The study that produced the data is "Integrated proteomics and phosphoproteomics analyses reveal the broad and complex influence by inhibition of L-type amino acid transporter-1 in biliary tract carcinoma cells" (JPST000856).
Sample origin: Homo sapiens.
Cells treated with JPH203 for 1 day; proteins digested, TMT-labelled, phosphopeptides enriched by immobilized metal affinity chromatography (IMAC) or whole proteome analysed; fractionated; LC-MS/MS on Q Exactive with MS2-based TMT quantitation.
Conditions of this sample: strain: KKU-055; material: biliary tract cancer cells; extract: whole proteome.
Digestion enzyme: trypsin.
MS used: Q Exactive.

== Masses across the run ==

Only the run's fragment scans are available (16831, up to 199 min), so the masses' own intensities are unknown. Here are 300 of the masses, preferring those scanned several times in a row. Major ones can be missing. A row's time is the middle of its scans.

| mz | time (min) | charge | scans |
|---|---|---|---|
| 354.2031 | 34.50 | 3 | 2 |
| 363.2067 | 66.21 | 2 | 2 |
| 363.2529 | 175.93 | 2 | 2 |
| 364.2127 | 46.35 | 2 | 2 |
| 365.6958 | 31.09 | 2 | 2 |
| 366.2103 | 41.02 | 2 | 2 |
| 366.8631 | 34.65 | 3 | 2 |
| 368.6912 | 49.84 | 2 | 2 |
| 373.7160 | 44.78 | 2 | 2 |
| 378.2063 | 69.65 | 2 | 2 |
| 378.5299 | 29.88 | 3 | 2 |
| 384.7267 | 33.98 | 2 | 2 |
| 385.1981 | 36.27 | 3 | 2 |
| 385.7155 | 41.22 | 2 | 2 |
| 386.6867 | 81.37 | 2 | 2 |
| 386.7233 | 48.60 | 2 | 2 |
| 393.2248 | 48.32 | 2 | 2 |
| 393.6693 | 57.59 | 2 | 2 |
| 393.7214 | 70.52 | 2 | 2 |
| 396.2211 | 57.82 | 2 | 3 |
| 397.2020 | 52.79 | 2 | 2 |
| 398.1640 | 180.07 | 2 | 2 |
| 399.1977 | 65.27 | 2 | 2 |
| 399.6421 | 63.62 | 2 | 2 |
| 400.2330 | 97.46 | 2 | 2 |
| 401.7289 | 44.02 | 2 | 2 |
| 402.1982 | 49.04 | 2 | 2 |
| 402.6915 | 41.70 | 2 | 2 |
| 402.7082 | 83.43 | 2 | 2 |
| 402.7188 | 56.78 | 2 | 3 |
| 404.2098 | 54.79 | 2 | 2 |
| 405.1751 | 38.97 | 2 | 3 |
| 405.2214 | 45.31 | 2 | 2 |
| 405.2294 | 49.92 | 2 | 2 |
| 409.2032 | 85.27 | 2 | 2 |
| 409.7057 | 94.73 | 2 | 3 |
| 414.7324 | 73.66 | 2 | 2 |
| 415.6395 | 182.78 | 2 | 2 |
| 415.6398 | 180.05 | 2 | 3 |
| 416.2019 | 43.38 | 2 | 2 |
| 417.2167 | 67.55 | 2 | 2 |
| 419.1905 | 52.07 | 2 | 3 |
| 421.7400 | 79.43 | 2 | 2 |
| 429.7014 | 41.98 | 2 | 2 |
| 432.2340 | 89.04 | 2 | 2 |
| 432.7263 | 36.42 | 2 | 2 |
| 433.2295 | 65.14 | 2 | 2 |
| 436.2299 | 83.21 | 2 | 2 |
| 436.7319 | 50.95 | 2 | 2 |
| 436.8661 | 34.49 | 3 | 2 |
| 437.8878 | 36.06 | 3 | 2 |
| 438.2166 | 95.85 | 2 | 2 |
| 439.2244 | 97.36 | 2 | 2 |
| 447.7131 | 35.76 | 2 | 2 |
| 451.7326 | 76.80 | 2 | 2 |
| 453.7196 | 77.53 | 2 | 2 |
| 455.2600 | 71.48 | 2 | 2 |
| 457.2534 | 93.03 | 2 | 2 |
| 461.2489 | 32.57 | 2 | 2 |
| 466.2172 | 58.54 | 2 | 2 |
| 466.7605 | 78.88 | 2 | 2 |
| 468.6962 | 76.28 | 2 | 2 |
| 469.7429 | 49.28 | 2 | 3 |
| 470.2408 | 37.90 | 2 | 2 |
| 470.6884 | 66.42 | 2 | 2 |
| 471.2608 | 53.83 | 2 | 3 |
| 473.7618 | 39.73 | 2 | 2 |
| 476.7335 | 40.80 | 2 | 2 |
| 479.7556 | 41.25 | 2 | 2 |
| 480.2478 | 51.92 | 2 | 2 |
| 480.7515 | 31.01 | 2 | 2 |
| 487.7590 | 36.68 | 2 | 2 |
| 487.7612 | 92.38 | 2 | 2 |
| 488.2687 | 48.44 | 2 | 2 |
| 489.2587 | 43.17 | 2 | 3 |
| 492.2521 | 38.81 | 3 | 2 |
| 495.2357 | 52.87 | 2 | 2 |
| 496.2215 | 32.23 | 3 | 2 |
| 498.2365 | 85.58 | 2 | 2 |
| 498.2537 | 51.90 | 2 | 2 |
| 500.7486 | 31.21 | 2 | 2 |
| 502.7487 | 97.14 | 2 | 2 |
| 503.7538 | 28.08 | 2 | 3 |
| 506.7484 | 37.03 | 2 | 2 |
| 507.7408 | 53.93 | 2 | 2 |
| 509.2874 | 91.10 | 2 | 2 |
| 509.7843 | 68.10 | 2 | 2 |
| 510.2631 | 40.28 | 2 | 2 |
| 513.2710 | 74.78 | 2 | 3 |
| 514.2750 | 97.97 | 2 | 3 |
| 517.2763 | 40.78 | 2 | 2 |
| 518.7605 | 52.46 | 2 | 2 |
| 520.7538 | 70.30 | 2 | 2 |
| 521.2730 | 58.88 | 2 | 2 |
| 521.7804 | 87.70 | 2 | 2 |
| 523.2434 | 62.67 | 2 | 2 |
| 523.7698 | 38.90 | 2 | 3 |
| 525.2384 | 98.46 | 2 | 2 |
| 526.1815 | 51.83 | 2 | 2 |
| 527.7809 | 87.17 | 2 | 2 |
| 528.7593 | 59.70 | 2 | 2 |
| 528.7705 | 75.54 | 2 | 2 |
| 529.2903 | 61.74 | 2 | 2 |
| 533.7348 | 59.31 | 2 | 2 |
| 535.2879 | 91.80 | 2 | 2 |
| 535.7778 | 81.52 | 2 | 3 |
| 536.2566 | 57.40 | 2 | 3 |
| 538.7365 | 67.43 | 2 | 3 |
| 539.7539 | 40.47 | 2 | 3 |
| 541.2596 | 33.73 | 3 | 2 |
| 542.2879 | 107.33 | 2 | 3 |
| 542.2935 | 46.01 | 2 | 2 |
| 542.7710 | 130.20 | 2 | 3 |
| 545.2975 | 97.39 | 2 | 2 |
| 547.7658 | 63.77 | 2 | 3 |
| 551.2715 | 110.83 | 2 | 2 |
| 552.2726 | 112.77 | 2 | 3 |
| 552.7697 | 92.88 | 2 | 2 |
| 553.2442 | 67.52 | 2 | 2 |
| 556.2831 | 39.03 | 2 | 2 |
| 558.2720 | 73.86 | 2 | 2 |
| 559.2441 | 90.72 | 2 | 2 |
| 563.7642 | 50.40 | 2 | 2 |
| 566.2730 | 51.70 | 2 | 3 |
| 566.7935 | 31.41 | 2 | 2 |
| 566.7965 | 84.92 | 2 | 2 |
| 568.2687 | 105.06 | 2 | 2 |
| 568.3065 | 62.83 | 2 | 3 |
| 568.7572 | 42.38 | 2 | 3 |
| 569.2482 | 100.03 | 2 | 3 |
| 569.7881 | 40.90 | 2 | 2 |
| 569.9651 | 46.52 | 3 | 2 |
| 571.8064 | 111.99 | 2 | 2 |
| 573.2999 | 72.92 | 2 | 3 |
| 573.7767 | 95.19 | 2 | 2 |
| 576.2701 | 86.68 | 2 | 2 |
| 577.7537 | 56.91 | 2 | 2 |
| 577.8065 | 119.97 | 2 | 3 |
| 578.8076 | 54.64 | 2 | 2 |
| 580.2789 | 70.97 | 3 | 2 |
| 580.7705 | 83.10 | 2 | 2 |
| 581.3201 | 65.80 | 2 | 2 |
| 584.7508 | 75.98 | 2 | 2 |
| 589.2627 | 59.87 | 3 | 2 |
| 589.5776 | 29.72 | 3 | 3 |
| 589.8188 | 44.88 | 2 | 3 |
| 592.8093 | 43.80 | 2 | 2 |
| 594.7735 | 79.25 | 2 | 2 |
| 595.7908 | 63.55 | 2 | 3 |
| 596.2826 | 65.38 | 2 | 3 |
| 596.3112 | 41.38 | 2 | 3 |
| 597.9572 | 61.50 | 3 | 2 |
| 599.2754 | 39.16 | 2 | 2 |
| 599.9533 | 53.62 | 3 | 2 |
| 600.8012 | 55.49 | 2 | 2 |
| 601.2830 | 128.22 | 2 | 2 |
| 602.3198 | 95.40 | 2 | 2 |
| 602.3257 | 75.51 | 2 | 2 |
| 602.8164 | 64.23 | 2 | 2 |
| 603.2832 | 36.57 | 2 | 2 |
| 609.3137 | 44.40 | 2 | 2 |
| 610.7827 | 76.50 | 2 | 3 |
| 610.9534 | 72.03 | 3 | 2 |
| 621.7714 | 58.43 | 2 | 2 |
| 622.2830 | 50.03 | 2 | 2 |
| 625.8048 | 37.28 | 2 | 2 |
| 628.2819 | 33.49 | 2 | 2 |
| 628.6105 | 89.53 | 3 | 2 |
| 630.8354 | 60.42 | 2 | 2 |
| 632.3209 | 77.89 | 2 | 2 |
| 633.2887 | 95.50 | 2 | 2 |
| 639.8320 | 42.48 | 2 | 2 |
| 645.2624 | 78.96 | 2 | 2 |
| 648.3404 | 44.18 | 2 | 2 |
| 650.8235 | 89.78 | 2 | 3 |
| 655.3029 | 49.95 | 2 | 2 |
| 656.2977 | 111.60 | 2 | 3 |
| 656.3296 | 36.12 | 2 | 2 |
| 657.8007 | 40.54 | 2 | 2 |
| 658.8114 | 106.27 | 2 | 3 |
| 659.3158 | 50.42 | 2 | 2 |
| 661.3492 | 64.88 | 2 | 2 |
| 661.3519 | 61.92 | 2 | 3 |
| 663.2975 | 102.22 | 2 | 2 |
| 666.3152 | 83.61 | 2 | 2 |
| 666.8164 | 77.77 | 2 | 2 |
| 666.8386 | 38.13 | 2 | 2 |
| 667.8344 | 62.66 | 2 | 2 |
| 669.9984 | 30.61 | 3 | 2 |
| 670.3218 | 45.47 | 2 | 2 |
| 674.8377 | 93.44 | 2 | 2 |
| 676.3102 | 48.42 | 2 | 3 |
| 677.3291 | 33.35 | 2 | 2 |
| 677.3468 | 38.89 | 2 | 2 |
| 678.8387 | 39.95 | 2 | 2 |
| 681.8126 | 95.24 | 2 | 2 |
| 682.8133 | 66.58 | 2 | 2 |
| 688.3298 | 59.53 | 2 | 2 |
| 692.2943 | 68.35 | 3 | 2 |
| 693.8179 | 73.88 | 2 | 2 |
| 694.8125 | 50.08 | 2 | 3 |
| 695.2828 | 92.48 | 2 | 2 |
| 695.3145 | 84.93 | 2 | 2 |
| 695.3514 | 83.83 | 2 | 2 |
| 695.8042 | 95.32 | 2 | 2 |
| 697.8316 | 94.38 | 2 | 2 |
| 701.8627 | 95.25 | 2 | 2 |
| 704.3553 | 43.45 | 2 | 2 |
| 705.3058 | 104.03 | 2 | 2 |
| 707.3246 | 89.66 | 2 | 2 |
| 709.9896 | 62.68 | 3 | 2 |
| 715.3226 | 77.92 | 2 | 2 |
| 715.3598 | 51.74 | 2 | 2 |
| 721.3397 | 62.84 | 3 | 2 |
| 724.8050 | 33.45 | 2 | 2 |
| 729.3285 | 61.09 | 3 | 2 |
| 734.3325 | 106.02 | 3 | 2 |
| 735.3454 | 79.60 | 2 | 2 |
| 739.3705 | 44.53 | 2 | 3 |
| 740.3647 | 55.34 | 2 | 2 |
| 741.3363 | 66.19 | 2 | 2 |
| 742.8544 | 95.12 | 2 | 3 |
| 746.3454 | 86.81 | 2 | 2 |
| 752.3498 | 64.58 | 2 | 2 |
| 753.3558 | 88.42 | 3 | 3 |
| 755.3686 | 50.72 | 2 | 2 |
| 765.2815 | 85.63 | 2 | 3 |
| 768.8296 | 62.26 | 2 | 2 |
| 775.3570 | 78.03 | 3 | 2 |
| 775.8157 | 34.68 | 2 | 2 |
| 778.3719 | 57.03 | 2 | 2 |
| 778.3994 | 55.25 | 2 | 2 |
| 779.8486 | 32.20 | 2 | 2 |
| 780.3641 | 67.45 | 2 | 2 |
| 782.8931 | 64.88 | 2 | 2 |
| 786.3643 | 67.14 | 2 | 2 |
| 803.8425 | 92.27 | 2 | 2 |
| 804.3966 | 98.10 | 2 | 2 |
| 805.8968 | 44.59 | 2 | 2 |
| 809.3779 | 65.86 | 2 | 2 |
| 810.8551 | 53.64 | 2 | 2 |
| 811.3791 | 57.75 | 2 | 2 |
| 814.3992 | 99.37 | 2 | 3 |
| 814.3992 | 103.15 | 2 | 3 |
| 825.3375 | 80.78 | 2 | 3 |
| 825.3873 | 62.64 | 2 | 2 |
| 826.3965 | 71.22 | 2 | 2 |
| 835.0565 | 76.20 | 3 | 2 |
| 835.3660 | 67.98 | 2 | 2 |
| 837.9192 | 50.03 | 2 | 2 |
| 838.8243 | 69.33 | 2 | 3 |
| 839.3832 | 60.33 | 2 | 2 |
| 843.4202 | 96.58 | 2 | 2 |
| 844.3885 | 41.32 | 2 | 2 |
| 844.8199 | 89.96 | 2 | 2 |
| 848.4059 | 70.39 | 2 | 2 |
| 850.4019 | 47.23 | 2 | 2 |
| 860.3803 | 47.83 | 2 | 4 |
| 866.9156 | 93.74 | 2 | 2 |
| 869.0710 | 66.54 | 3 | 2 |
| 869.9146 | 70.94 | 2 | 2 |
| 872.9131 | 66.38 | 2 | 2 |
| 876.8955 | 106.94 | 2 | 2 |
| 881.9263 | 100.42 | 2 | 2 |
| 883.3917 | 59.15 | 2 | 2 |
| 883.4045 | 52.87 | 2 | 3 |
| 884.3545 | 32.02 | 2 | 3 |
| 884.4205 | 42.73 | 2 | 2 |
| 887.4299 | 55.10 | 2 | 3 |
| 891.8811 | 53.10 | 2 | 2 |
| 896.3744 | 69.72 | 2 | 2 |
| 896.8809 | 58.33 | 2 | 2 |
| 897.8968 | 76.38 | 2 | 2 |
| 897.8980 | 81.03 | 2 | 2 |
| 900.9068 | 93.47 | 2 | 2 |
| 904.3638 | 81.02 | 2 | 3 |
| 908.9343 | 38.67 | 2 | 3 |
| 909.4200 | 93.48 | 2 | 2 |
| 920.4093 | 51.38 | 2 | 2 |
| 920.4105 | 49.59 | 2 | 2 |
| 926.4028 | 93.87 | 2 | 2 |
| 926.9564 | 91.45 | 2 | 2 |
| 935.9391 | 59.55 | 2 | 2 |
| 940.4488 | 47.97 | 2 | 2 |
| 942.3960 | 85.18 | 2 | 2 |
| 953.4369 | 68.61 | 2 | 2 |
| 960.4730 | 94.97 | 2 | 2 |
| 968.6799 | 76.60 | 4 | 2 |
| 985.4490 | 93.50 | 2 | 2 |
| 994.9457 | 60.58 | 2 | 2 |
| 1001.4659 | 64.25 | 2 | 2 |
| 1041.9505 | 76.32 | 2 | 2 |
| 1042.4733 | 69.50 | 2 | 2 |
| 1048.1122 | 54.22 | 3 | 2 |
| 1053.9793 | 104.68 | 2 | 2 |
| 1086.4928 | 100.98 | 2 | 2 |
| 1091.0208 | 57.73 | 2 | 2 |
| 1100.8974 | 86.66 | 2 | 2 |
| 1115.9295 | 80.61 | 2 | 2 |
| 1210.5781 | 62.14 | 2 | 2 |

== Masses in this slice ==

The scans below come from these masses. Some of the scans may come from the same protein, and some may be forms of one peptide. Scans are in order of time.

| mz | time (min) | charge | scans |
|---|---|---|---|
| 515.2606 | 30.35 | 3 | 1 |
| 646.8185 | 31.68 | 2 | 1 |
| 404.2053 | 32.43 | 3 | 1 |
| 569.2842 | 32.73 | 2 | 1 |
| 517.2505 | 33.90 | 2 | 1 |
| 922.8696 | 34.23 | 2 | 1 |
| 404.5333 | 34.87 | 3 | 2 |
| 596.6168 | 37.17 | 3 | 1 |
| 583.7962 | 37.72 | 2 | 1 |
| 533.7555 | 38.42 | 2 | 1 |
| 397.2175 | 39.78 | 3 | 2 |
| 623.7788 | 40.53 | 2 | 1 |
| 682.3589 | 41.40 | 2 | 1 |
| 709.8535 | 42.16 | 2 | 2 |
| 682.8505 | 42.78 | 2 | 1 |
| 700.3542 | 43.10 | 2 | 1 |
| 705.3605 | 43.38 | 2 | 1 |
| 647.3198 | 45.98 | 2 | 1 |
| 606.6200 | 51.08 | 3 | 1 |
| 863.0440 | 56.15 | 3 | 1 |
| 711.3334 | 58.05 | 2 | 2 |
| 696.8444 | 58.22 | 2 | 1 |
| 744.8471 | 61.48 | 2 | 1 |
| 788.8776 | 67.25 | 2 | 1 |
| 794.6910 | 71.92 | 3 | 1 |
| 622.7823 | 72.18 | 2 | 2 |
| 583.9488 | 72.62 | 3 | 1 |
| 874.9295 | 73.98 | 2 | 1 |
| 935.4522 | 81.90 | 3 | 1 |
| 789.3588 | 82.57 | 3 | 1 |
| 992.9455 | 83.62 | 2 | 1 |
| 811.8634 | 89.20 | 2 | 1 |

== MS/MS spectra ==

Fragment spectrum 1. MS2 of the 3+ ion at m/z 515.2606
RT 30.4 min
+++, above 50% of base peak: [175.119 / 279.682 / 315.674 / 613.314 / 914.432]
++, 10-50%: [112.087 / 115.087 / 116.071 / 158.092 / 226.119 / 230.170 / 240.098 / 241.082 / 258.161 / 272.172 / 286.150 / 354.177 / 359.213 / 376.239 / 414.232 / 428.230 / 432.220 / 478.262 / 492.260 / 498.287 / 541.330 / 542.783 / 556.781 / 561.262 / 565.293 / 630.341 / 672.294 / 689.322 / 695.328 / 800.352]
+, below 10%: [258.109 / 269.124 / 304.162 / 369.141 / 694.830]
Shortlist:
1) (tmt)-ERDPQQEQER, almost certain
Assignments: immonium R-NH3 = 112.087 | y1-NH3+ = 158.092 | y1+ = 175.119 | internal-PQ = 226.119 | cleaved tag = 230.170 | internal-QE-H2O = 240.098 | internal-QE = 258.109 | b2++ = 258.161 | y2-H2O+ = 286.150 | y2+ = 304.162 | b3++ = 315.674 | internal-PQQ = 354.177 | b1+ = 359.213 | b5++ = 428.230 | y3+ = 432.220 | b6++ = 492.260 | b2-NH3+ = 498.287 | b7++ = 556.781 | y4+ = 561.262 | b3-NH3+ = 613.314 | b3+ = 630.341 | y5-NH3+ = 672.294 | y5+ = 689.322 | y6-NH3+ = 800.352 | y7+ = 914.432

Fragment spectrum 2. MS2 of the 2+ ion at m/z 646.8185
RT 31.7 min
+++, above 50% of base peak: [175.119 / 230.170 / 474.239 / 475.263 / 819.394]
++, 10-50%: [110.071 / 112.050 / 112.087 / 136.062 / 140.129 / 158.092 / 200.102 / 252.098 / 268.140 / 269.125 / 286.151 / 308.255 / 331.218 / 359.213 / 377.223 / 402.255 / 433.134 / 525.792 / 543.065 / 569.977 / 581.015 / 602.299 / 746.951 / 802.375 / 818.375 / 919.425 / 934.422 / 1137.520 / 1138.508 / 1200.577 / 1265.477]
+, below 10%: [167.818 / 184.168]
Shortlist:
1) (tmt)-EN(deam)QTDTAQR, almost certain
Assignments: immonium R-NH3 = 112.087 | y1-NH3+ = 158.092 | y1+ = 175.119 | internal-AQ = 200.102 | cleaved tag = 230.170 | y2-NH3+ = 286.151 | a1+ = 331.218 | b1+ = 359.213 | b2+ = 474.239 | y4+ = 475.263 | b3+ = 602.299 | y7-NH3+ = 802.375 | b5+ = 818.375 | y7+ = 819.394 | b6+ = 919.425 | y8+ = 934.422

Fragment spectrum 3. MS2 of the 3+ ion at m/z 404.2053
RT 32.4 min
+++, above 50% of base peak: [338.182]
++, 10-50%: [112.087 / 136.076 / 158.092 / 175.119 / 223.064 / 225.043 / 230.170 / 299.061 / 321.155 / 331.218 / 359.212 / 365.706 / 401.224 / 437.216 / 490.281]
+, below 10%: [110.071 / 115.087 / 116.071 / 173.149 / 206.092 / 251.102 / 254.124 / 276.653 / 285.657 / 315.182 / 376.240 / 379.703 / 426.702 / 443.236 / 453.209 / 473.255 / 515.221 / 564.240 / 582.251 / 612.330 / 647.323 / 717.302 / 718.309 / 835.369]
Shortlist:
1) (tmt)-ENREDYR, almost certain
Assignments: immonium R-NH3 = 112.087 | immonium Y = 136.076 | y1-NH3+ = 158.092 | y1+ = 175.119 | cleaved tag = 230.170 | b3++ = 315.182 | y2-NH3+ = 321.155 | a1+ = 331.218 | y2+ = 338.182 | b1+ = 359.212 | b4++ = 379.703 | y6++ = 426.702 | b5++ = 437.216 | y3+ = 453.209 | b2+ = 473.255 | internal-NRED = 515.221 | y4-H2O+ = 564.240 | y4+ = 582.251 | b3-NH3+ = 612.330 | y6-NH3+ = 835.369

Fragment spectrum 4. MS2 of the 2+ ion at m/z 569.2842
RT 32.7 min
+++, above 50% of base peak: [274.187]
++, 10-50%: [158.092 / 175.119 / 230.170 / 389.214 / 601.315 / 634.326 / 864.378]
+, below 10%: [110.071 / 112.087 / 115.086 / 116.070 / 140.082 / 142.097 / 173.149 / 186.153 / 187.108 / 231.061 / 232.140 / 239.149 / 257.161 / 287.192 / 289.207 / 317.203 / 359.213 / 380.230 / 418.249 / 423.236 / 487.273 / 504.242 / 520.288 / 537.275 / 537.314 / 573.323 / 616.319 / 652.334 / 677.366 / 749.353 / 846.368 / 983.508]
Shortlist:
1) (tmt)-STTDN(deam)DVR, almost certain
Assignments: immonium R-NH3 = 112.087 | y1-NH3+ = 158.092 | y1+ = 175.119 | cleaved tag = 230.170 | internal-DN(deam) = 231.061 | y2-NH3+ = 257.161 | y2+ = 274.187 | a1+ = 289.207 | b1+ = 317.203 | y3+ = 389.214 | b2+ = 418.249 | y4+ = 504.242 | b4-H2O+ = 616.319 | b4+ = 634.326 | b5+ = 749.353 | b6-H2O+ = 846.368 | b6+ = 864.378

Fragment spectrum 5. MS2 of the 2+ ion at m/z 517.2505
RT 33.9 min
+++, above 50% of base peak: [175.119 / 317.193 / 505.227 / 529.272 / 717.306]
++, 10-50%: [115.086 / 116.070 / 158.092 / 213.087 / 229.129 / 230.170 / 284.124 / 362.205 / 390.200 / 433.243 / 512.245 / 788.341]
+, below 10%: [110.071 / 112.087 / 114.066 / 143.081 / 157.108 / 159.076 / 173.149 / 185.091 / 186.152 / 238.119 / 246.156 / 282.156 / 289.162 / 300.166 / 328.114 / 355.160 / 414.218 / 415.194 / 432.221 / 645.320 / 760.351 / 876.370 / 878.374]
Shortlist:
1) (tmt)-C(cam)DPDAAR, almost certain
Assignments: immonium R-NH3 = 112.087 | internal-AA-CO = 115.086 | internal-AA = 143.081 | y1-H2O+ = 157.108 | y1-NH3+ = 158.092 | y1+ = 175.119 | internal-DP-CO = 185.091 | internal-DP = 213.087 | y2-NH3+ = 229.129 | cleaved tag = 230.170 | y2+ = 246.156 | internal-PDA = 284.124 | y3-NH3+ = 300.166 | y3+ = 317.193 | internal-DPD = 328.114 | internal-PDAA = 355.160 | a1+ = 362.205 | b1+ = 390.200 | y4-NH3+ = 415.194 | y4+ = 432.221 | b2+ = 505.227 | y5-NH3+ = 512.245 | y5+ = 529.272 | b4+ = 717.306 | a5+ = 760.351 | b5+ = 788.341

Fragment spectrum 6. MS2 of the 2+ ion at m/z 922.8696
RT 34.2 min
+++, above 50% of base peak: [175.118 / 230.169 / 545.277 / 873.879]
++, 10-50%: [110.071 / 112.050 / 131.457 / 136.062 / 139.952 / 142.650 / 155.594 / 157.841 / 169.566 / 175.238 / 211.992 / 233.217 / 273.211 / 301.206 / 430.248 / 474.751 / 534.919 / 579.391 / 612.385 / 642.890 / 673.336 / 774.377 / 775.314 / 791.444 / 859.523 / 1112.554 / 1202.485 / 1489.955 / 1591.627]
Shortlist:
1) (tmt)-AEDQTES(ph)SC(cam)ESHR, highly likely
2) (tmt)-AEDQT(ph)ESSC(cam)ESHR, less likely
Assignments (best match): immonium H = 110.071 | y1+ = 175.118 | cleaved tag = 230.169 | a1+ = 273.211 | b1+ = 301.206 | b2+ = 430.248 | b3+ = 545.277 | b4+ = 673.336 | b5+ = 774.377 | y6+ = 775.314 | precursor-H3PO4++ = 873.879 | y10-H3PO4+ = 1202.485

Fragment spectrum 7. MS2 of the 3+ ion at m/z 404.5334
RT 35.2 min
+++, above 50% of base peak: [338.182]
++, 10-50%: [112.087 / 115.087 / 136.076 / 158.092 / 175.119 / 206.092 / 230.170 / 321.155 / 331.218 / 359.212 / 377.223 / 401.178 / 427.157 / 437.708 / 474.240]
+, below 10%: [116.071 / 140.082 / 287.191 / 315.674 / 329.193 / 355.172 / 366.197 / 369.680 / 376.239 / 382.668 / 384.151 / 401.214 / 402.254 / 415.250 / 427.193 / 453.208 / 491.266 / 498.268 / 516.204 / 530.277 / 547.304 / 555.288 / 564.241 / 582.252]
Relative to scan 3, this peptide measures about 0.98 Da heavier. The peaks in common include that scan's b1+, y1+, y2+, y3+ and y4+. Moved by the same mass, divided by the ion's charge: scan 3's b2+ to 474.240, b3++ to 315.674, b5++ to 437.708, y6++ to 427.193.
Shortlist:
1) (tmt)-EN(deam)REDYR, almost certain
Assignments: immonium R-NH3 = 112.087 | immonium Y = 136.076 | y1-NH3+ = 158.092 | y1+ = 175.119 | cleaved tag = 230.170 | b3++ = 315.674 | y2-NH3+ = 321.155 | a1+ = 331.218 | y2+ = 338.182 | b1+ = 359.212 | y5++ = 369.680 | internal-N(deam)RE = 401.178 | y6++ = 427.193 | b5++ = 437.708 | y3+ = 453.208 | b2+ = 474.240 | internal-N(deam)RED = 516.204 | y4-H2O+ = 564.241 | y4+ = 582.252

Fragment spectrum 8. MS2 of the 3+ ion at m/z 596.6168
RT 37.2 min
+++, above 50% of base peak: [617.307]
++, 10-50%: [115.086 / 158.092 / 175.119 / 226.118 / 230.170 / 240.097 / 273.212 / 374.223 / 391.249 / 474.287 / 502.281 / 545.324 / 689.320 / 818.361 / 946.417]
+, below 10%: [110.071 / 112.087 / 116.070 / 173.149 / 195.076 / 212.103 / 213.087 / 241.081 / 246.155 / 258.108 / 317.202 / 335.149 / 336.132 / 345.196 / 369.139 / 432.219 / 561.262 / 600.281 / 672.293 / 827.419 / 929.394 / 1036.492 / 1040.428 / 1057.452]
Shortlist:
1) (tmt)-SGQDPQQEQEQER, almost certain
Assignments: immonium R-NH3 = 112.087 | y1-NH3+ = 158.092 | y1+ = 175.119 | internal-DP = 213.087 | internal-PQ = 226.118 | cleaved tag = 230.170 | internal-QE-H2O = 240.097 | internal-QE = 258.108 | b1+ = 317.202 | b2+ = 374.223 | y3+ = 432.219 | a3+ = 474.287 | b3+ = 502.281 | y4+ = 561.262 | b4-NH3+ = 600.281 | b4+ = 617.307 | y5-NH3+ = 672.293 | y5+ = 689.320 | y6+ = 818.361 | y7-NH3+ = 929.394 | y7+ = 946.417 | y8-NH3+ = 1057.452

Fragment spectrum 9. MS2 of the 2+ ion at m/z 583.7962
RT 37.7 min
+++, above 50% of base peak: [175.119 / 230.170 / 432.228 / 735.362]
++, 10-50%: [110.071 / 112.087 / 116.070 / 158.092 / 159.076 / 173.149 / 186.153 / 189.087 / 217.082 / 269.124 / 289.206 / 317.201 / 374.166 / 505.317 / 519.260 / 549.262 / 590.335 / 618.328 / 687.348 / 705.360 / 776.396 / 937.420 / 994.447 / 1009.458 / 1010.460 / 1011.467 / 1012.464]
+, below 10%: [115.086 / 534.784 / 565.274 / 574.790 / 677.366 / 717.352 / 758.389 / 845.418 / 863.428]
Shortlist:
1) (tmt)-SDSVSASER, almost certain
Assignments: immonium R-NH3 = 112.087 | y1-NH3+ = 158.092 | internal-SA = 159.076 | y1+ = 175.119 | internal-SE-CO = 189.087 | internal-SE = 217.082 | cleaved tag = 230.170 | a1+ = 289.206 | b1+ = 317.201 | y3-NH3+ = 374.166 | b2+ = 432.228 | b3+ = 519.260 | y5+ = 549.262 | precursor-H2O++ = 574.790 | a4+ = 590.335 | b4+ = 618.328 | a5+ = 677.366 | b5-H2O+ = 687.348 | b5+ = 705.360 | y7-H2O+ = 717.352 | y7+ = 735.362 | b6-H2O+ = 758.389 | b6+ = 776.396 | b7-H2O+ = 845.418 | b7+ = 863.428

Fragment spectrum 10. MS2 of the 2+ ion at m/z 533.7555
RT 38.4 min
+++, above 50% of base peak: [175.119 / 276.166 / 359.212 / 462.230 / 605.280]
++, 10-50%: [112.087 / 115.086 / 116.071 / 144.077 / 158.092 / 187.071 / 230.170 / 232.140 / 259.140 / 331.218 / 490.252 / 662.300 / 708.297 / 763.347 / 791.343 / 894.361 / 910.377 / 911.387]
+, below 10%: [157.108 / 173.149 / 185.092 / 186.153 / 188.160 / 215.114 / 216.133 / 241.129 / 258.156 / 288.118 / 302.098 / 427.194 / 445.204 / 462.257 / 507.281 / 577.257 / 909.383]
Shortlist:
1) (tmt)-EMN(deam)GETR, almost certain
Assignments: immonium R-NH3 = 112.087 | y1-H2O+ = 157.108 | y1-NH3+ = 158.092 | y1+ = 175.119 | internal-GE = 187.071 | cleaved tag = 230.170 | y2-H2O+ = 258.156 | y2-NH3+ = 259.140 | y2+ = 276.166 | internal-GET = 288.118 | internal-N(deam)GE = 302.098 | a1+ = 331.218 | b1+ = 359.212 | y4-NH3+ = 445.204 | y4+ = 462.230 | a2+ = 462.257 | b2+ = 490.252 | y5+ = 577.257 | b3+ = 605.280 | b4+ = 662.300 | y6+ = 708.297 | a5+ = 763.347 | b5+ = 791.343

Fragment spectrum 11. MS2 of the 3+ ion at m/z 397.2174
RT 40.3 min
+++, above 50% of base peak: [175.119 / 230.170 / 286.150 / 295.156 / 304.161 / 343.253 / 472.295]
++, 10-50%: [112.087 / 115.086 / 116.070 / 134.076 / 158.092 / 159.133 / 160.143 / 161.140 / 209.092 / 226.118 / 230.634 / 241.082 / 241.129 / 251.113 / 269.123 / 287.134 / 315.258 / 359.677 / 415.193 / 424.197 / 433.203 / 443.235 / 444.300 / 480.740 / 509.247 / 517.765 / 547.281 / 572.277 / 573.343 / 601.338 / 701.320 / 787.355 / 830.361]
Shortlist:
1) (tmt)-LEEERER, almost certain
Assignments: immonium R-NH3 = 112.087 | y1-NH3+ = 158.092 | y1+ = 175.119 | cleaved tag = 230.170 | y3++ = 230.634 | y2-H2O+ = 286.150 | y2-NH3+ = 287.134 | y4++ = 295.156 | y2+ = 304.161 | a1+ = 315.258 | b1+ = 343.253 | y5++ = 359.677 | y6-H2O++ = 415.193 | y6++ = 424.197 | y3-NH3+ = 443.235 | a2+ = 444.300 | b2+ = 472.295 | y4-NH3+ = 572.277 | a3+ = 573.343 | b3+ = 601.338 | y5-NH3+ = 701.320 | y6-NH3+ = 830.361

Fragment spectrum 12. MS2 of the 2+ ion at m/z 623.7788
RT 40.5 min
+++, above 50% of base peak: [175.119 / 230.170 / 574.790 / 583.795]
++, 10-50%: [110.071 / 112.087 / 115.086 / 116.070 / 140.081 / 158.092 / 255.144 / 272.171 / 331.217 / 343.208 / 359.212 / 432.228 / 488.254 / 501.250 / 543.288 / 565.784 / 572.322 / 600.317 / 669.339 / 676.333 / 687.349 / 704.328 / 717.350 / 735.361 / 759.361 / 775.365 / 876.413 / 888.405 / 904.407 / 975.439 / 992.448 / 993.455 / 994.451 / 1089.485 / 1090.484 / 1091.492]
Shortlist:
1) (tmt)-SDS(ph)VSASER, more likely than not
2) (tmt)-SDSVS(ph)ASER, less likely
Assignments (best match): immonium R-NH3 = 112.087 | y1-NH3+ = 158.092 | y1+ = 175.119 | cleaved tag = 230.170 | b2+ = 432.228 | b3-H3PO4+ = 501.250 | precursor-H3PO4++ = 574.790 | b4-H3PO4+ = 600.317 | b5-H3PO4+ = 687.349 | y7-H3PO4+ = 717.350
Probable second peptide in the scan: (tmt)-EESEAEAPR (2+, m/z 623.81): y2+ = 272.171 | y3+ = 343.208 | b2+ = 488.254 | y5+ = 543.288 | b4+ = 704.328 | y7+ = 759.361 | b5+ = 775.365 | y8+ = 888.405 | b6+ = 904.407

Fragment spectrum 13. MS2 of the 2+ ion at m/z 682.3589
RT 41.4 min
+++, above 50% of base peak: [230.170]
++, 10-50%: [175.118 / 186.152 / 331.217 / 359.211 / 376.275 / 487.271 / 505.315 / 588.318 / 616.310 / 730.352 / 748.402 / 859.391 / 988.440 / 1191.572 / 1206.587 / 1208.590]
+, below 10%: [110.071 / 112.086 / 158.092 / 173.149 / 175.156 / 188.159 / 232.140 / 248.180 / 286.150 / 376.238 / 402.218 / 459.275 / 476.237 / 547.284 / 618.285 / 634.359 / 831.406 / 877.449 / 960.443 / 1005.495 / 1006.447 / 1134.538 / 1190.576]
Shortlist:
1) (tmt)-EQENEEK(tmt), almost certain
Assignments: cleaved tag = 230.170 | a1+ = 331.217 | b1+ = 359.211 | y1+ = 376.275 | a2+ = 459.275 | b2+ = 487.271 | y2+ = 505.315 | a3+ = 588.318 | b3+ = 616.310 | y3+ = 634.359 | b4+ = 730.352 | y4+ = 748.402 | a5+ = 831.406 | b5+ = 859.391 | y5+ = 877.449 | a6+ = 960.443 | b6+ = 988.440 | y6+ = 1005.495

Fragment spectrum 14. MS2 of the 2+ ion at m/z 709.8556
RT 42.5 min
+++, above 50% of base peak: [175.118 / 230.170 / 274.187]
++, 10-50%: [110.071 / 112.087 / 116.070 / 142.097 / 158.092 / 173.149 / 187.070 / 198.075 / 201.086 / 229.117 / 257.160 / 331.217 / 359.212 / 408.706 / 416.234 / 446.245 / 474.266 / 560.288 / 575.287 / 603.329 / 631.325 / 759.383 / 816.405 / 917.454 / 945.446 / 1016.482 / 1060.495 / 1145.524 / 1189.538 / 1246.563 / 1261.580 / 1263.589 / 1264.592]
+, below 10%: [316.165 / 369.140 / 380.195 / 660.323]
Shortlist:
1) (tmt)-EGSGAQGEAEVR, almost certain
Assignments: immonium R-NH3 = 112.087 | y1-NH3+ = 158.092 | y1+ = 175.118 | internal-GE = 187.070 | internal-EA = 201.086 | internal-EV = 229.117 | cleaved tag = 230.170 | y2-NH3+ = 257.160 | y2+ = 274.187 | a1+ = 331.217 | b1+ = 359.212 | b2+ = 416.234 | y4+ = 474.266 | b4+ = 560.288 | a5+ = 603.329 | b5+ = 631.325 | y6+ = 660.323 | b6+ = 759.383 | b7+ = 816.405 | a8+ = 917.454 | b8+ = 945.446 | b9+ = 1016.482 | y11+ = 1060.495 | b10+ = 1145.524

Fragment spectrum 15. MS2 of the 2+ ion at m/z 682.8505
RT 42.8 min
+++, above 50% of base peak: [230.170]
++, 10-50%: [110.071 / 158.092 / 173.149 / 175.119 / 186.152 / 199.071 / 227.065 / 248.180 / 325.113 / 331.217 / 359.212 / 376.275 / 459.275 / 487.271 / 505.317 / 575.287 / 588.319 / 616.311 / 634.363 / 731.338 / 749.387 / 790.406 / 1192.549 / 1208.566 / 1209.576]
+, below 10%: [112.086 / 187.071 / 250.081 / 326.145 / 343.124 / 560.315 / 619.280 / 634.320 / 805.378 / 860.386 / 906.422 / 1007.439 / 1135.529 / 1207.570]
Against scan 13, this peptide measures about 0.98 Da heavier. Shared peaks include that scan's b1+, b2+, b3+, y1+, y2+ and y3+. Shifted by that mass: that scan's b4+ to 731.338, b5+ to 860.386, y4+ to 749.387.
Shortlist:
1) (tmt)-EQEN(deam)EEK(tmt), almost certain
Assignments: cleaved tag = 230.170 | a1+ = 331.217 | b1+ = 359.212 | y1+ = 376.275 | a2+ = 459.275 | b2+ = 487.271 | y2+ = 505.317 | a3+ = 588.319 | b3+ = 616.311 | y3+ = 634.363 | b4+ = 731.338 | y4+ = 749.387 | b5+ = 860.386

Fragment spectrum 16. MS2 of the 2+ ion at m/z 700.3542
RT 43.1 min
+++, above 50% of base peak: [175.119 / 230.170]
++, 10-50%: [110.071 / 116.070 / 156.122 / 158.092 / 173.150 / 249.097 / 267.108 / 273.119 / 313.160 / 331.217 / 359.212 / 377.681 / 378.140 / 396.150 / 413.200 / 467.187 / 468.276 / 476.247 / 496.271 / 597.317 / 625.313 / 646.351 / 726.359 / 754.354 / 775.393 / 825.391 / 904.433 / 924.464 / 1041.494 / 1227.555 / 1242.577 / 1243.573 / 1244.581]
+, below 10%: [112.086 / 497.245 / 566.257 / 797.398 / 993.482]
Shortlist:
1) (tmt)-EHEEAVSVDR, almost certain
Assignments: immonium H = 110.071 | immonium R-NH3 = 112.086 | y1-NH3+ = 158.092 | y1+ = 175.119 | cleaved tag = 230.170 | internal-HE-H2O = 249.097 | internal-HE = 267.108 | y2-NH3+ = 273.119 | a1+ = 331.217 | b1+ = 359.212 | internal-HEE-H2O = 378.140 | internal-HEE = 396.150 | b5++ = 413.200 | internal-HEEA = 467.187 | a2+ = 468.276 | y4+ = 476.247 | b2+ = 496.271 | b7-H2O++ = 497.245 | a3+ = 597.317 | b3+ = 625.313 | y6+ = 646.351 | a4+ = 726.359 | b4+ = 754.354 | y7+ = 775.393 | a5+ = 797.398 | b5+ = 825.391 | y8+ = 904.433 | b6+ = 924.464 | b7-H2O+ = 993.482 | y9+ = 1041.494

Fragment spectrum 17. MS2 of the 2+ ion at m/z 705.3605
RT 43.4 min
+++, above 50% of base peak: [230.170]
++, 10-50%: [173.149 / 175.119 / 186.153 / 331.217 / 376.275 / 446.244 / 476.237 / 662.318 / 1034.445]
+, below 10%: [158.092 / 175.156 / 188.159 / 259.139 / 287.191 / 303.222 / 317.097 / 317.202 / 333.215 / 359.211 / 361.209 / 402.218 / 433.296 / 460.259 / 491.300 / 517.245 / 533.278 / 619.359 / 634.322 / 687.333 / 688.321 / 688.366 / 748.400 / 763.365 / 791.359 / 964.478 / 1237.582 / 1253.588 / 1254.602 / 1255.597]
Shortlist:
1) (tmt)-TDSEEQDK(tmt), almost certain
Assignments: cleaved tag = 230.170 | a1+ = 303.222 | b1+ = 331.217 | y1+ = 376.275 | b2+ = 446.244 | y2+ = 491.300 | b3+ = 533.278 | y3+ = 619.359 | a4+ = 634.322 | b4+ = 662.318 | y4+ = 748.400 | a5+ = 763.365 | b5+ = 791.359 | y6+ = 964.478 | b7+ = 1034.445

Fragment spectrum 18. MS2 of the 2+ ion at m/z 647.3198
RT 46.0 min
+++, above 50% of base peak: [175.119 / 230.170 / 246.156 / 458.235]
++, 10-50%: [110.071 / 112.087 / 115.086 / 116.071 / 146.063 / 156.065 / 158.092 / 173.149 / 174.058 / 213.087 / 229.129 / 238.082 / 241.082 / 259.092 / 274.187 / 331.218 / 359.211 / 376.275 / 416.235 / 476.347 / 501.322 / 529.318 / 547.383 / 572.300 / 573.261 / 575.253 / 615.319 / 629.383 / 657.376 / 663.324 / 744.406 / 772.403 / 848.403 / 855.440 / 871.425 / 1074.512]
Shortlist:
1) (tmt)-EGLQN(deam)M(ox)EAR, highly likely
Assignments: immonium R-NH3 = 112.087 | y1-NH3+ = 158.092 | y1+ = 175.119 | y2-NH3+ = 229.129 | cleaved tag = 230.170 | y2+ = 246.156 | a1+ = 331.218 | b1+ = 359.211 | b2+ = 416.235 | y4-CH4SO+ = 458.235 | a3+ = 501.322 | b3+ = 529.318 | y5-CH4SO+ = 573.261 | precursor-CH4SO++ = 615.319 | a4+ = 629.383 | b4+ = 657.376 | a5+ = 744.406 | b5+ = 772.403 | b6-CH4SO+ = 855.440 | y8-CH4SO+ = 871.425

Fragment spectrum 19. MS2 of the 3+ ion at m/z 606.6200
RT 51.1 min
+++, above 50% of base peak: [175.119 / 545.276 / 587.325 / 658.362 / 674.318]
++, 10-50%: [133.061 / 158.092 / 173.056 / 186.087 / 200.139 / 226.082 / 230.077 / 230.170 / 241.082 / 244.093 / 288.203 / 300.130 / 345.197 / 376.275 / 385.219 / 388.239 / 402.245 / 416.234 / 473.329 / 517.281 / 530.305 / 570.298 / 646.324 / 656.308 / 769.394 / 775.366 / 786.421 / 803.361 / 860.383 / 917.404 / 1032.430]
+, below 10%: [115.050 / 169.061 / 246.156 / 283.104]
Shortlist:
1) (tmt)-DAEEEGGDQAGQNIR, almost certain
Assignments: internal-GG = 115.050 | y1-NH3+ = 158.092 | internal-GD = 173.056 | y1+ = 175.119 | internal-GQ = 186.087 | internal-GGD = 230.077 | cleaved tag = 230.170 | internal-DQ = 244.093 | y2+ = 288.203 | internal-GQN = 300.130 | b1+ = 345.197 | y3-NH3+ = 385.219 | a2+ = 388.239 | y3+ = 402.245 | b2+ = 416.234 | a3+ = 517.281 | y4+ = 530.305 | b3+ = 545.276 | y5-NH3+ = 570.298 | y5+ = 587.325 | a4+ = 646.324 | b4-H2O+ = 656.308 | y6+ = 658.362 | b4+ = 674.318 | y7-NH3+ = 769.394 | a5+ = 775.366 | y7+ = 786.421 | b5+ = 803.361 | b6+ = 860.383 | b7+ = 917.404 | b8+ = 1032.430

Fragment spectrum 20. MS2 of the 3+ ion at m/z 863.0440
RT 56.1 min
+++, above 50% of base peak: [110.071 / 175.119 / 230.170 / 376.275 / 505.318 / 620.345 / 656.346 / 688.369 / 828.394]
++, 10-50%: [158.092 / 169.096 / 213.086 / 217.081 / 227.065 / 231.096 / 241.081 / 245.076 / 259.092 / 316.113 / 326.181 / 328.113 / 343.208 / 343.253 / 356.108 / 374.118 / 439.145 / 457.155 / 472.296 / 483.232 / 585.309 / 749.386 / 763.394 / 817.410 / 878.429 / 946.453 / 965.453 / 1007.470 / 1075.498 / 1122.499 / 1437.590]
Shortlist:
1) (tmt)-IETDEEESC(cam)DNAHGDANQPAR, almost certain
Assignments: immonium H = 110.071 | y1-NH3+ = 158.092 | internal-PA = 169.096 | y1+ = 175.119 | internal-ET-H2O = 213.086 | internal-TD = 217.081 | internal-DE-H2O = 227.065 | cleaved tag = 230.170 | internal-ET = 231.096 | internal-EE-H2O = 241.081 | internal-DE = 245.076 | internal-EE = 259.092 | y3-NH3+ = 326.181 | y3+ = 343.208 | b1+ = 343.253 | internal-DEE-H2O = 356.108 | internal-DEE = 374.118 | b2+ = 472.296 | y9++ = 483.232 | y5+ = 585.309 | y6+ = 656.346 | b4+ = 688.369 | b5+ = 817.410 | y8+ = 828.394 | b6+ = 946.453 | y9+ = 965.453 | b7+ = 1075.498 | b10+ = 1437.590

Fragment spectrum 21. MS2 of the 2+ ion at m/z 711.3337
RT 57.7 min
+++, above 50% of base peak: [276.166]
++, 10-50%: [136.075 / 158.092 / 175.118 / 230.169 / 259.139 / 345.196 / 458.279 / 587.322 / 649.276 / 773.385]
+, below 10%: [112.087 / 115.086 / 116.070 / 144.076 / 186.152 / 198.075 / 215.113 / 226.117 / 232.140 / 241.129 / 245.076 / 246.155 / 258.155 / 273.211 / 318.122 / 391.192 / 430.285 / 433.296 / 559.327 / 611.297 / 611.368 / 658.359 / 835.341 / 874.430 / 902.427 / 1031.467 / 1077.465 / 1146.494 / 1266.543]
Shortlist:
1) (tmt)-DLEADEEDTR, almost certain
Assignments: immonium R-NH3 = 112.087 | y1-NH3+ = 158.092 | y1+ = 175.118 | cleaved tag = 230.169 | internal-DE = 245.076 | y2-H2O+ = 258.155 | y2-NH3+ = 259.139 | y2+ = 276.166 | b1+ = 345.196 | y3+ = 391.192 | a2+ = 430.285 | b2+ = 458.279 | a3+ = 559.327 | b3+ = 587.322 | y5+ = 649.276 | b4+ = 658.359 | b5+ = 773.385 | y7+ = 835.341 | a6+ = 874.430 | b6+ = 902.427 | b7+ = 1031.467 | y9+ = 1077.465 | b8+ = 1146.494

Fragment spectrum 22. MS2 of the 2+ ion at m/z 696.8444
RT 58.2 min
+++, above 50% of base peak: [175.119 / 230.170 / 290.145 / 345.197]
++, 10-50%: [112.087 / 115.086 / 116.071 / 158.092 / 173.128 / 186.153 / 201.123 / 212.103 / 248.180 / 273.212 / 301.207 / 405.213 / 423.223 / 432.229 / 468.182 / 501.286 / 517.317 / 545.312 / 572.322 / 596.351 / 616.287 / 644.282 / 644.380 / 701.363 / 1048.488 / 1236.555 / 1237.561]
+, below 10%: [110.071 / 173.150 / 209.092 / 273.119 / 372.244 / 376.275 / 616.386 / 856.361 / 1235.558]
Shortlist:
1) (tmt)-N(deam)SLVTGGEDDR, almost certain
Assignments: immonium R-NH3 = 112.087 | y1-NH3+ = 158.092 | internal-SL-CO = 173.128 | y1+ = 175.119 | internal-SL = 201.123 | cleaved tag = 230.170 | y2-NH3+ = 273.119 | y2+ = 290.145 | b1+ = 345.197 | b2+ = 432.229 | a3+ = 517.317 | b3+ = 545.312 | a4+ = 616.386 | b4+ = 644.380 | y10+ = 1048.488

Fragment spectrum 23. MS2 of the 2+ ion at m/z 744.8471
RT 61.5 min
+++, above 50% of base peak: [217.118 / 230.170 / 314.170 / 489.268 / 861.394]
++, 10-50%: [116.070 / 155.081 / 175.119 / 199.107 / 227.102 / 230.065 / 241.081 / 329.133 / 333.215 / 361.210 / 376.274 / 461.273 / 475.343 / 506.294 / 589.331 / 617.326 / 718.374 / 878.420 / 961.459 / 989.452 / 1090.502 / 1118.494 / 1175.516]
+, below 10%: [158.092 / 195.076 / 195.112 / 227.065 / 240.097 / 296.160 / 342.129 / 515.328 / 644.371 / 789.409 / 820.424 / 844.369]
Shortlist:
1) (tmt)-MQQEDQEGPPT, almost certain
Assignments: internal-GP = 155.081 | internal-PP = 195.112 | y2-H2O+ = 199.107 | y2+ = 217.118 | cleaved tag = 230.170 | y3-H2O+ = 296.160 | y3+ = 314.170 | a1+ = 333.215 | b1+ = 361.210 | a2+ = 461.273 | b2+ = 489.268 | a3+ = 589.331 | b3+ = 617.326 | b5-NH3+ = 844.369 | b5+ = 861.394 | a6+ = 961.459 | b6+ = 989.452 | a7+ = 1090.502 | b7+ = 1118.494 | b8+ = 1175.516

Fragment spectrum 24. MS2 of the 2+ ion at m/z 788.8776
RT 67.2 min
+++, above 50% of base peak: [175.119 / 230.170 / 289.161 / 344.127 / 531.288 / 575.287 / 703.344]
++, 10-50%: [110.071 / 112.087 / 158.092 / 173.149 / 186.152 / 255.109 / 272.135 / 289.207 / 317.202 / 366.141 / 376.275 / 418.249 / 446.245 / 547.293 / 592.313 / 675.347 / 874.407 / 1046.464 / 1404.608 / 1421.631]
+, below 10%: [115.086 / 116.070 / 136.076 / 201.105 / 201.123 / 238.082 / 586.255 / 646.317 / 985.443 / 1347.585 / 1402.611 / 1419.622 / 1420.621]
Shortlist:
1) (tmt)-SEEQPMDLENR, almost certain
Assignments: immonium R-NH3 = 112.087 | y1-NH3+ = 158.092 | y1+ = 175.119 | cleaved tag = 230.170 | y2-NH3+ = 272.135 | y2+ = 289.161 | a1+ = 289.207 | b1+ = 317.202 | internal-PMD = 344.127 | a2+ = 418.249 | b2+ = 446.245 | y4+ = 531.288 | a3+ = 547.293 | b3+ = 575.287 | internal-PMDLE = 586.255 | y5+ = 646.317 | a4+ = 675.347 | b4+ = 703.344 | y7+ = 874.407 | y8-NH3+ = 985.443 | b7+ = 1046.464

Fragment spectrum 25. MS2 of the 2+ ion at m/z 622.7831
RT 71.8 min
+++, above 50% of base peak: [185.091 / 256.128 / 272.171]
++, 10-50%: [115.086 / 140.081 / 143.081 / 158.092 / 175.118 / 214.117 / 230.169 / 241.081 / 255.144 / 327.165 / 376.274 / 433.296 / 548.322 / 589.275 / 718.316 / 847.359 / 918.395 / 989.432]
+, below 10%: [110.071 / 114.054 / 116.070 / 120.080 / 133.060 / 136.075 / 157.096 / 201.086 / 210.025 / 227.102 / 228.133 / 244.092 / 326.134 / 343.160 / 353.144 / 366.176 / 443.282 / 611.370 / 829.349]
Shortlist:
1) (ac)-AAAAAEEGMEPR, almost certain
Assignments: b1+ = 114.054 | internal-AA-CO = 115.086 | internal-AA = 143.081 | a2+ = 157.096 | y1-NH3+ = 158.092 | y1+ = 175.118 | b2+ = 185.091 | internal-AE = 201.086 | internal-AAA = 214.117 | internal-EP = 227.102 | a3+ = 228.133 | y2-NH3+ = 255.144 | b3+ = 256.128 | y2+ = 272.171 | b4+ = 327.165 | internal-AAAE = 343.160 | y5+ = 589.275 | y6+ = 718.316 | y7-H2O+ = 829.349 | y7+ = 847.359 | y8+ = 918.395 | y9+ = 989.432

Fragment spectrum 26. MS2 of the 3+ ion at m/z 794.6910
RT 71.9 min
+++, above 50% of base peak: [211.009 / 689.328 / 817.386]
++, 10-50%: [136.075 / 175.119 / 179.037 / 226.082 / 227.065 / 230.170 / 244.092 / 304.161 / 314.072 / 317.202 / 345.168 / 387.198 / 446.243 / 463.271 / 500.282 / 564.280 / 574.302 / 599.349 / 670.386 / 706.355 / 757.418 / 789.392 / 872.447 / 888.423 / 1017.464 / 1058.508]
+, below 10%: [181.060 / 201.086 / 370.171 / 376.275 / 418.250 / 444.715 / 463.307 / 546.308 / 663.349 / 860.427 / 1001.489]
Shortlist:
1) (tmt)-SEQDQAENEGEDSAVLM(ox)ER, almost certain
Assignments: y1+ = 175.119 | internal-AE = 201.086 | cleaved tag = 230.170 | internal-QD = 244.092 | y2+ = 304.161 | b1+ = 317.202 | y3-CH4SO+ = 387.198 | a2+ = 418.250 | b2+ = 446.243 | y4-CH4SO+ = 500.282 | a3+ = 546.308 | y4+ = 564.280 | b3+ = 574.302 | y5-CH4SO+ = 599.349 | y5+ = 663.349 | y6-CH4SO+ = 670.386 | b4+ = 689.328 | y7-CH4SO+ = 757.418 | a5+ = 789.392 | b5+ = 817.386 | a6+ = 860.427 | y8-CH4SO+ = 872.447 | b6+ = 888.423 | y9-CH4SO+ = 1001.489 | b7+ = 1017.464 | y10-CH4SO+ = 1058.508

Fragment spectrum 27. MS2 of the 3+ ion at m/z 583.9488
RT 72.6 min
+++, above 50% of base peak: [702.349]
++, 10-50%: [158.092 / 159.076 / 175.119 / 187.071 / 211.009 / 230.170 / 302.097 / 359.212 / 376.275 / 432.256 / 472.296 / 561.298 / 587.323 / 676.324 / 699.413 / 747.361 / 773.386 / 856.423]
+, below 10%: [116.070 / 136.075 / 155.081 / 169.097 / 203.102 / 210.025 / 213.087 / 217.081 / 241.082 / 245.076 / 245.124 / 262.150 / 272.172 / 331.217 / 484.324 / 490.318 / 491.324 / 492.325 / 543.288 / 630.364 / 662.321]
Shortlist:
1) (tmt)-ELDDATEAN(deam)EGLSR, almost certain
Assignments: y1-NH3+ = 158.092 | internal-DA-CO = 159.076 | y1+ = 175.119 | internal-DA = 187.071 | internal-N(deam)E-CO = 217.081 | cleaved tag = 230.170 | internal-N(deam)E = 245.076 | y2-NH3+ = 245.124 | y2+ = 262.150 | internal-DDA = 302.097 | a1+ = 331.217 | b1+ = 359.212 | y4+ = 432.256 | b2+ = 472.296 | y5-H2O+ = 543.288 | y5+ = 561.298 | b3+ = 587.323 | y6+ = 676.324 | b4+ = 702.349 | y7+ = 747.361 | b5+ = 773.386 | b6-H2O+ = 856.423

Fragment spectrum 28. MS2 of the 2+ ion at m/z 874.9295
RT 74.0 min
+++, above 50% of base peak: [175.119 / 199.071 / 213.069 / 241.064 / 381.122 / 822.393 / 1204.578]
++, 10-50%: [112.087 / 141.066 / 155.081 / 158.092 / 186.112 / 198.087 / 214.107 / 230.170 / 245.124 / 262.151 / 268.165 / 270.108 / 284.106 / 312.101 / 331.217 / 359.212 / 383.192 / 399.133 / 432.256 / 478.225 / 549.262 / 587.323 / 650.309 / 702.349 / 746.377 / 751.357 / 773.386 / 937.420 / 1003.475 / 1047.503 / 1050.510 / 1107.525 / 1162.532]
Compared with scan 27, this peptide measures about 0.98 Da lighter. Shared peaks include scan 27's b1+, b3+, b4+, b5+, y1+, y2+ and y4+. Shifted by that mass: scan 27's y7+ to 746.377.
Shortlist:
1) (tmt)-ELDDATEANEGLSR, almost certain
Assignments: immonium R-NH3 = 112.087 | y1-NH3+ = 158.092 | y1+ = 175.119 | cleaved tag = 230.170 | y2-NH3+ = 245.124 | y2+ = 262.151 | a1+ = 331.217 | b1+ = 359.212 | y4+ = 432.256 | b3+ = 587.323 | b4+ = 702.349 | y7+ = 746.377 | b5+ = 773.386 | b7+ = 1003.475 | y10+ = 1047.503 | y11+ = 1162.532

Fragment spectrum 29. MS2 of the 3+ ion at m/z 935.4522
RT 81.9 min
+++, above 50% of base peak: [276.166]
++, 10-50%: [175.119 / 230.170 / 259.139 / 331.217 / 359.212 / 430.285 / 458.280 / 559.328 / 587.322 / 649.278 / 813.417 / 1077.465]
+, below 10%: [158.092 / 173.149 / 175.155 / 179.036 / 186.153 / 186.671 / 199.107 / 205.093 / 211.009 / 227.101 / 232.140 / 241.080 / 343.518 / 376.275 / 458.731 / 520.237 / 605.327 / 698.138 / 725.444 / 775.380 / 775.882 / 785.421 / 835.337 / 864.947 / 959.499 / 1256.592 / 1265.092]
Relative to scan 21, this peptide measures about 1382.68 Da heavier. Shared peaks include scan 21's y1+, y2+, y5+, y7+ and y9+.
Shortlist:
1) (tmt)-EVEPEPTEDK(tmt)DLEADEEDTR, almost certain
Assignments: y1-NH3+ = 158.092 | y1+ = 175.119 | internal-PT = 199.107 | internal-EP = 227.101 | cleaved tag = 230.170 | y2-NH3+ = 259.139 | y2+ = 276.166 | a1+ = 331.217 | b1+ = 359.212 | a2+ = 430.285 | b2+ = 458.280 | y4+ = 520.237 | a3+ = 559.328 | b3+ = 587.322 | y5+ = 649.278 | y11++ = 775.380 | y11++ isotope = 775.882 | a5+ = 785.421 | b5+ = 813.417 | y7+ = 835.337 | y9+ = 1077.465 | b18++ = 1265.092

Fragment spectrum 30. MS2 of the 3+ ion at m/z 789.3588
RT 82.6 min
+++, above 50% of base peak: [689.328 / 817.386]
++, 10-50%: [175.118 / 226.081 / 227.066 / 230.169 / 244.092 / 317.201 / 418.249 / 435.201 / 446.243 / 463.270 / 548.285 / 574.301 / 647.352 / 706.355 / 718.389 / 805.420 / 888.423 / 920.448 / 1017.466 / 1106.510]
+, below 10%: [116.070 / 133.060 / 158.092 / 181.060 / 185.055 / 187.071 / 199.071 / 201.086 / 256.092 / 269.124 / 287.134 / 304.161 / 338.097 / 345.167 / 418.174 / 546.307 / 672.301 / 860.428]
Against scan 26, the neutral mass is about 16.00 Da lighter. Shared peaks include scan 26's b2+, b3+, b4+, b5+, b6+, b7+, y1+ and y2+. Moved by the same mass: scan 26's y4+ to 548.285, y5+ to 647.352.
Shortlist:
1) (tmt)-SEQDQAENEGEDSAVLMER, almost certain
Assignments: y1-NH3+ = 158.092 | y1+ = 175.118 | internal-EG = 187.071 | internal-AE = 201.086 | cleaved tag = 230.169 | internal-QD = 244.092 | y2-NH3+ = 287.134 | y2+ = 304.161 | b1+ = 317.201 | y3-NH3+ = 418.174 | a2+ = 418.249 | y3+ = 435.201 | b2+ = 446.243 | a3+ = 546.307 | y4+ = 548.285 | b3+ = 574.301 | y5+ = 647.352 | b4-NH3+ = 672.301 | b4+ = 689.328 | y6+ = 718.389 | y7+ = 805.420 | b5+ = 817.386 | a6+ = 860.428 | b6+ = 888.423 | y8+ = 920.448 | b7+ = 1017.466 | y10+ = 1106.510

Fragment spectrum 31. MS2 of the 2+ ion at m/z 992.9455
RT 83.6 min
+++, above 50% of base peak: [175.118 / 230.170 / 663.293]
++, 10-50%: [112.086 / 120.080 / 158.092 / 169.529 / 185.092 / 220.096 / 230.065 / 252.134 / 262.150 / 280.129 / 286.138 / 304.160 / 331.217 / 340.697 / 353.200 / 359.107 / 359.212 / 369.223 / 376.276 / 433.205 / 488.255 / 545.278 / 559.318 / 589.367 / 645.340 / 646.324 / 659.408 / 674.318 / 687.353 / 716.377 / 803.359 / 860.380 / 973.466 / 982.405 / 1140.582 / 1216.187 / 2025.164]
Shortlist:
1) (tmt)-EEGEEGISFDTEEER, almost certain
Assignments: immonium R-NH3 = 112.086 | immonium F = 120.080 | y1-NH3+ = 158.092 | y1+ = 175.118 | cleaved tag = 230.170 | y2+ = 304.160 | a1+ = 331.217 | b1+ = 359.212 | y3+ = 433.205 | b2+ = 488.255 | b3+ = 545.278 | a4+ = 646.324 | y5+ = 663.293 | b4+ = 674.318 | b5+ = 803.359 | b6+ = 860.380 | b7+ = 973.466

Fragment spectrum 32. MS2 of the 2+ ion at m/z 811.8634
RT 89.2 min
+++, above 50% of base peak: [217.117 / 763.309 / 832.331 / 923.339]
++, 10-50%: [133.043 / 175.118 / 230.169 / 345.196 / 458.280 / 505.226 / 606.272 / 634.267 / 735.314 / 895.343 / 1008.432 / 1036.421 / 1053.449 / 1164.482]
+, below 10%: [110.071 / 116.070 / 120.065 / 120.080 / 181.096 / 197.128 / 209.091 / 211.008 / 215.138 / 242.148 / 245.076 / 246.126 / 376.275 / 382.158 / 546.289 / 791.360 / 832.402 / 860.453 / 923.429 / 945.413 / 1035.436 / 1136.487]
Shortlist:
1) (tmt)-DC(cam)EEC(cam)IQLEPT, almost certain
Assignments: y1+ = 120.065 | immonium C(cam) = 133.043 | y2+ = 217.117 | cleaved tag = 230.169 | internal-IQ = 242.148 | b1+ = 345.196 | b2+ = 505.226 | a3+ = 606.272 | b3+ = 634.267 | a4+ = 735.314 | b4+ = 763.309 | a5+ = 895.343 | b5+ = 923.339 | a6+ = 1008.432 | b6+ = 1036.421 | a7+ = 1136.487 | b7+ = 1164.482

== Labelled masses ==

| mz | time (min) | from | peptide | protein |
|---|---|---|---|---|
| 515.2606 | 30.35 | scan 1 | (tmt)-ERDPQQEQER | ASPSCR1 |
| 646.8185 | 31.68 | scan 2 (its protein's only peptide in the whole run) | (tmt)-EN(deam)QTDTAQR | MIS18BP1 (rests on one peptide) |
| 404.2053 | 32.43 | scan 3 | (tmt)-ENREDYR | STIP1 |
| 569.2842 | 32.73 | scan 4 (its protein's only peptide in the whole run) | (tmt)-STTDN(deam)DVR | RAI14 (rests on one peptide) |
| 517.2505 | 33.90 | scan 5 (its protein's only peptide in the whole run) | (tmt)-C(cam)DPDAAR | PPA1 (rests on one peptide) |
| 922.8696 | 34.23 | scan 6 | (tmt)-AEDQTES(ph)SC(cam)ESHR (site uncertain) | MMTAG2 |
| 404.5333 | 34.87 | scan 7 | (tmt)-EN(deam)REDYR | STIP1 |
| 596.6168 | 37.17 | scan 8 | (tmt)-SGQDPQQEQEQER | ASPSCR1 |
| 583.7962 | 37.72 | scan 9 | (tmt)-SDSVSASER | HTATSF1 |
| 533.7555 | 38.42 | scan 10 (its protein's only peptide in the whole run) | (tmt)-EMN(deam)GETR | DDX21 (rests on one peptide) |
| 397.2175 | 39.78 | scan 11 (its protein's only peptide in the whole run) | (tmt)-LEEERER | AFDN (or a close relative) (rests on one peptide) |
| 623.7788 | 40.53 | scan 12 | (tmt)-SDS(ph)VSASER (site uncertain) | HTATSF1 |
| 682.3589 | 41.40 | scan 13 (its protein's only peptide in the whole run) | (tmt)-EQENEEK(tmt) | PPP1R12A (rests on one peptide) |
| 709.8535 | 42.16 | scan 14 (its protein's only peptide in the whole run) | (tmt)-EGSGAQGEAEVR | TNRC18 (rests on one peptide) |
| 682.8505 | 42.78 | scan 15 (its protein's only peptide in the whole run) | (tmt)-EQEN(deam)EEK(tmt) | PPP1R12A (rests on one peptide) |
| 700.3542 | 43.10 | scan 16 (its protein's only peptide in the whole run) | (tmt)-EHEEAVSVDR | MTAP (rests on one peptide) |
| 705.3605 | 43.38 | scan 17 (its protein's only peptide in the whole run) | (tmt)-TDSEEQDK(tmt) | POLE3 (rests on one peptide) |
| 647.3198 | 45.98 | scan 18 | (tmt)-EGLQN(deam)M(ox)EAR | STIP1 |
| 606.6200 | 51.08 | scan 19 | (tmt)-DAEEEGGDQAGQNIR | DHX38 |
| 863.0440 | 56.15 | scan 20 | (tmt)-IETDEEESC(cam)DNAHGDANQPAR | RSF1 |
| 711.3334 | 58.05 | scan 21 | (tmt)-DLEADEEDTR | EIF2S2 |
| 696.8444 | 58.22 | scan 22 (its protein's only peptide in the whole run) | (tmt)-N(deam)SLVTGGEDDR | STAG1 (rests on one peptide) |
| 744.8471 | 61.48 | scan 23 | (tmt)-MQQEDQEGPPT | DNAJC17 |
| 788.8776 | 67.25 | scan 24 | (tmt)-SEEQPMDLENR | RSF1 |
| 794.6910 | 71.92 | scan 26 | (tmt)-SEQDQAENEGEDSAVLM(ox)ER | EIF3C (or a close relative) |
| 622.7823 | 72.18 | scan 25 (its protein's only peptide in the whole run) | (ac)-AAAAAEEGMEPR | CLCN2 (rests on one peptide) |
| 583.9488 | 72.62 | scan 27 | (tmt)-ELDDATEAN(deam)EGLSR | MYH10 |
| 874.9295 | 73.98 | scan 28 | (tmt)-ELDDATEANEGLSR | MYH10 |
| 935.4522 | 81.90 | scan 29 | (tmt)-EVEPEPTEDK(tmt)DLEADEEDTR | EIF2S2 |
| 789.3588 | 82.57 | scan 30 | (tmt)-SEQDQAENEGEDSAVLMER | EIF3C (or a close relative) |
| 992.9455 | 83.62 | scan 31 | (tmt)-EEGEEGISFDTEEER | DHX38 |
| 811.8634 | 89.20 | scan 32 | (tmt)-DC(cam)EEC(cam)IQLEPT | STIP1 |

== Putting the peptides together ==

- Scans 1 and 8: 2 peptides of Tether containing UBX domain for GLUT4 (ASPSCR1, Q9BZE9). These scans cover residues 287-309 of its 553 residues.
- Scans 3, 7, 18 and 32: 3 peptides of Stress-induced-phosphoprotein 1 (STIP1, P31948). These scans cover residues 110-118, 291-297 and 416-426 of its 543 residues.
- Scans 19 and 31: 2 peptides of Pre-mRNA-splicing factor ATP-dependent RNA helicase PRP16 (DHX38, Q92620). These scans cover residues 91-105 and 298-312 of its 1227 residues.
- Scans 20 and 24: 2 peptides of Remodeling and spacing factor 1 (RSF1, Q96T23). These scans cover residues 255-265 and 1303-1323 of its 1441 residues.
- Scans 21 and 29: 2 peptides of Eukaryotic translation initiation factor 2 subunit 2 (EIF2S2, P20042). These scans cover residues 43-62 of its 333 residues.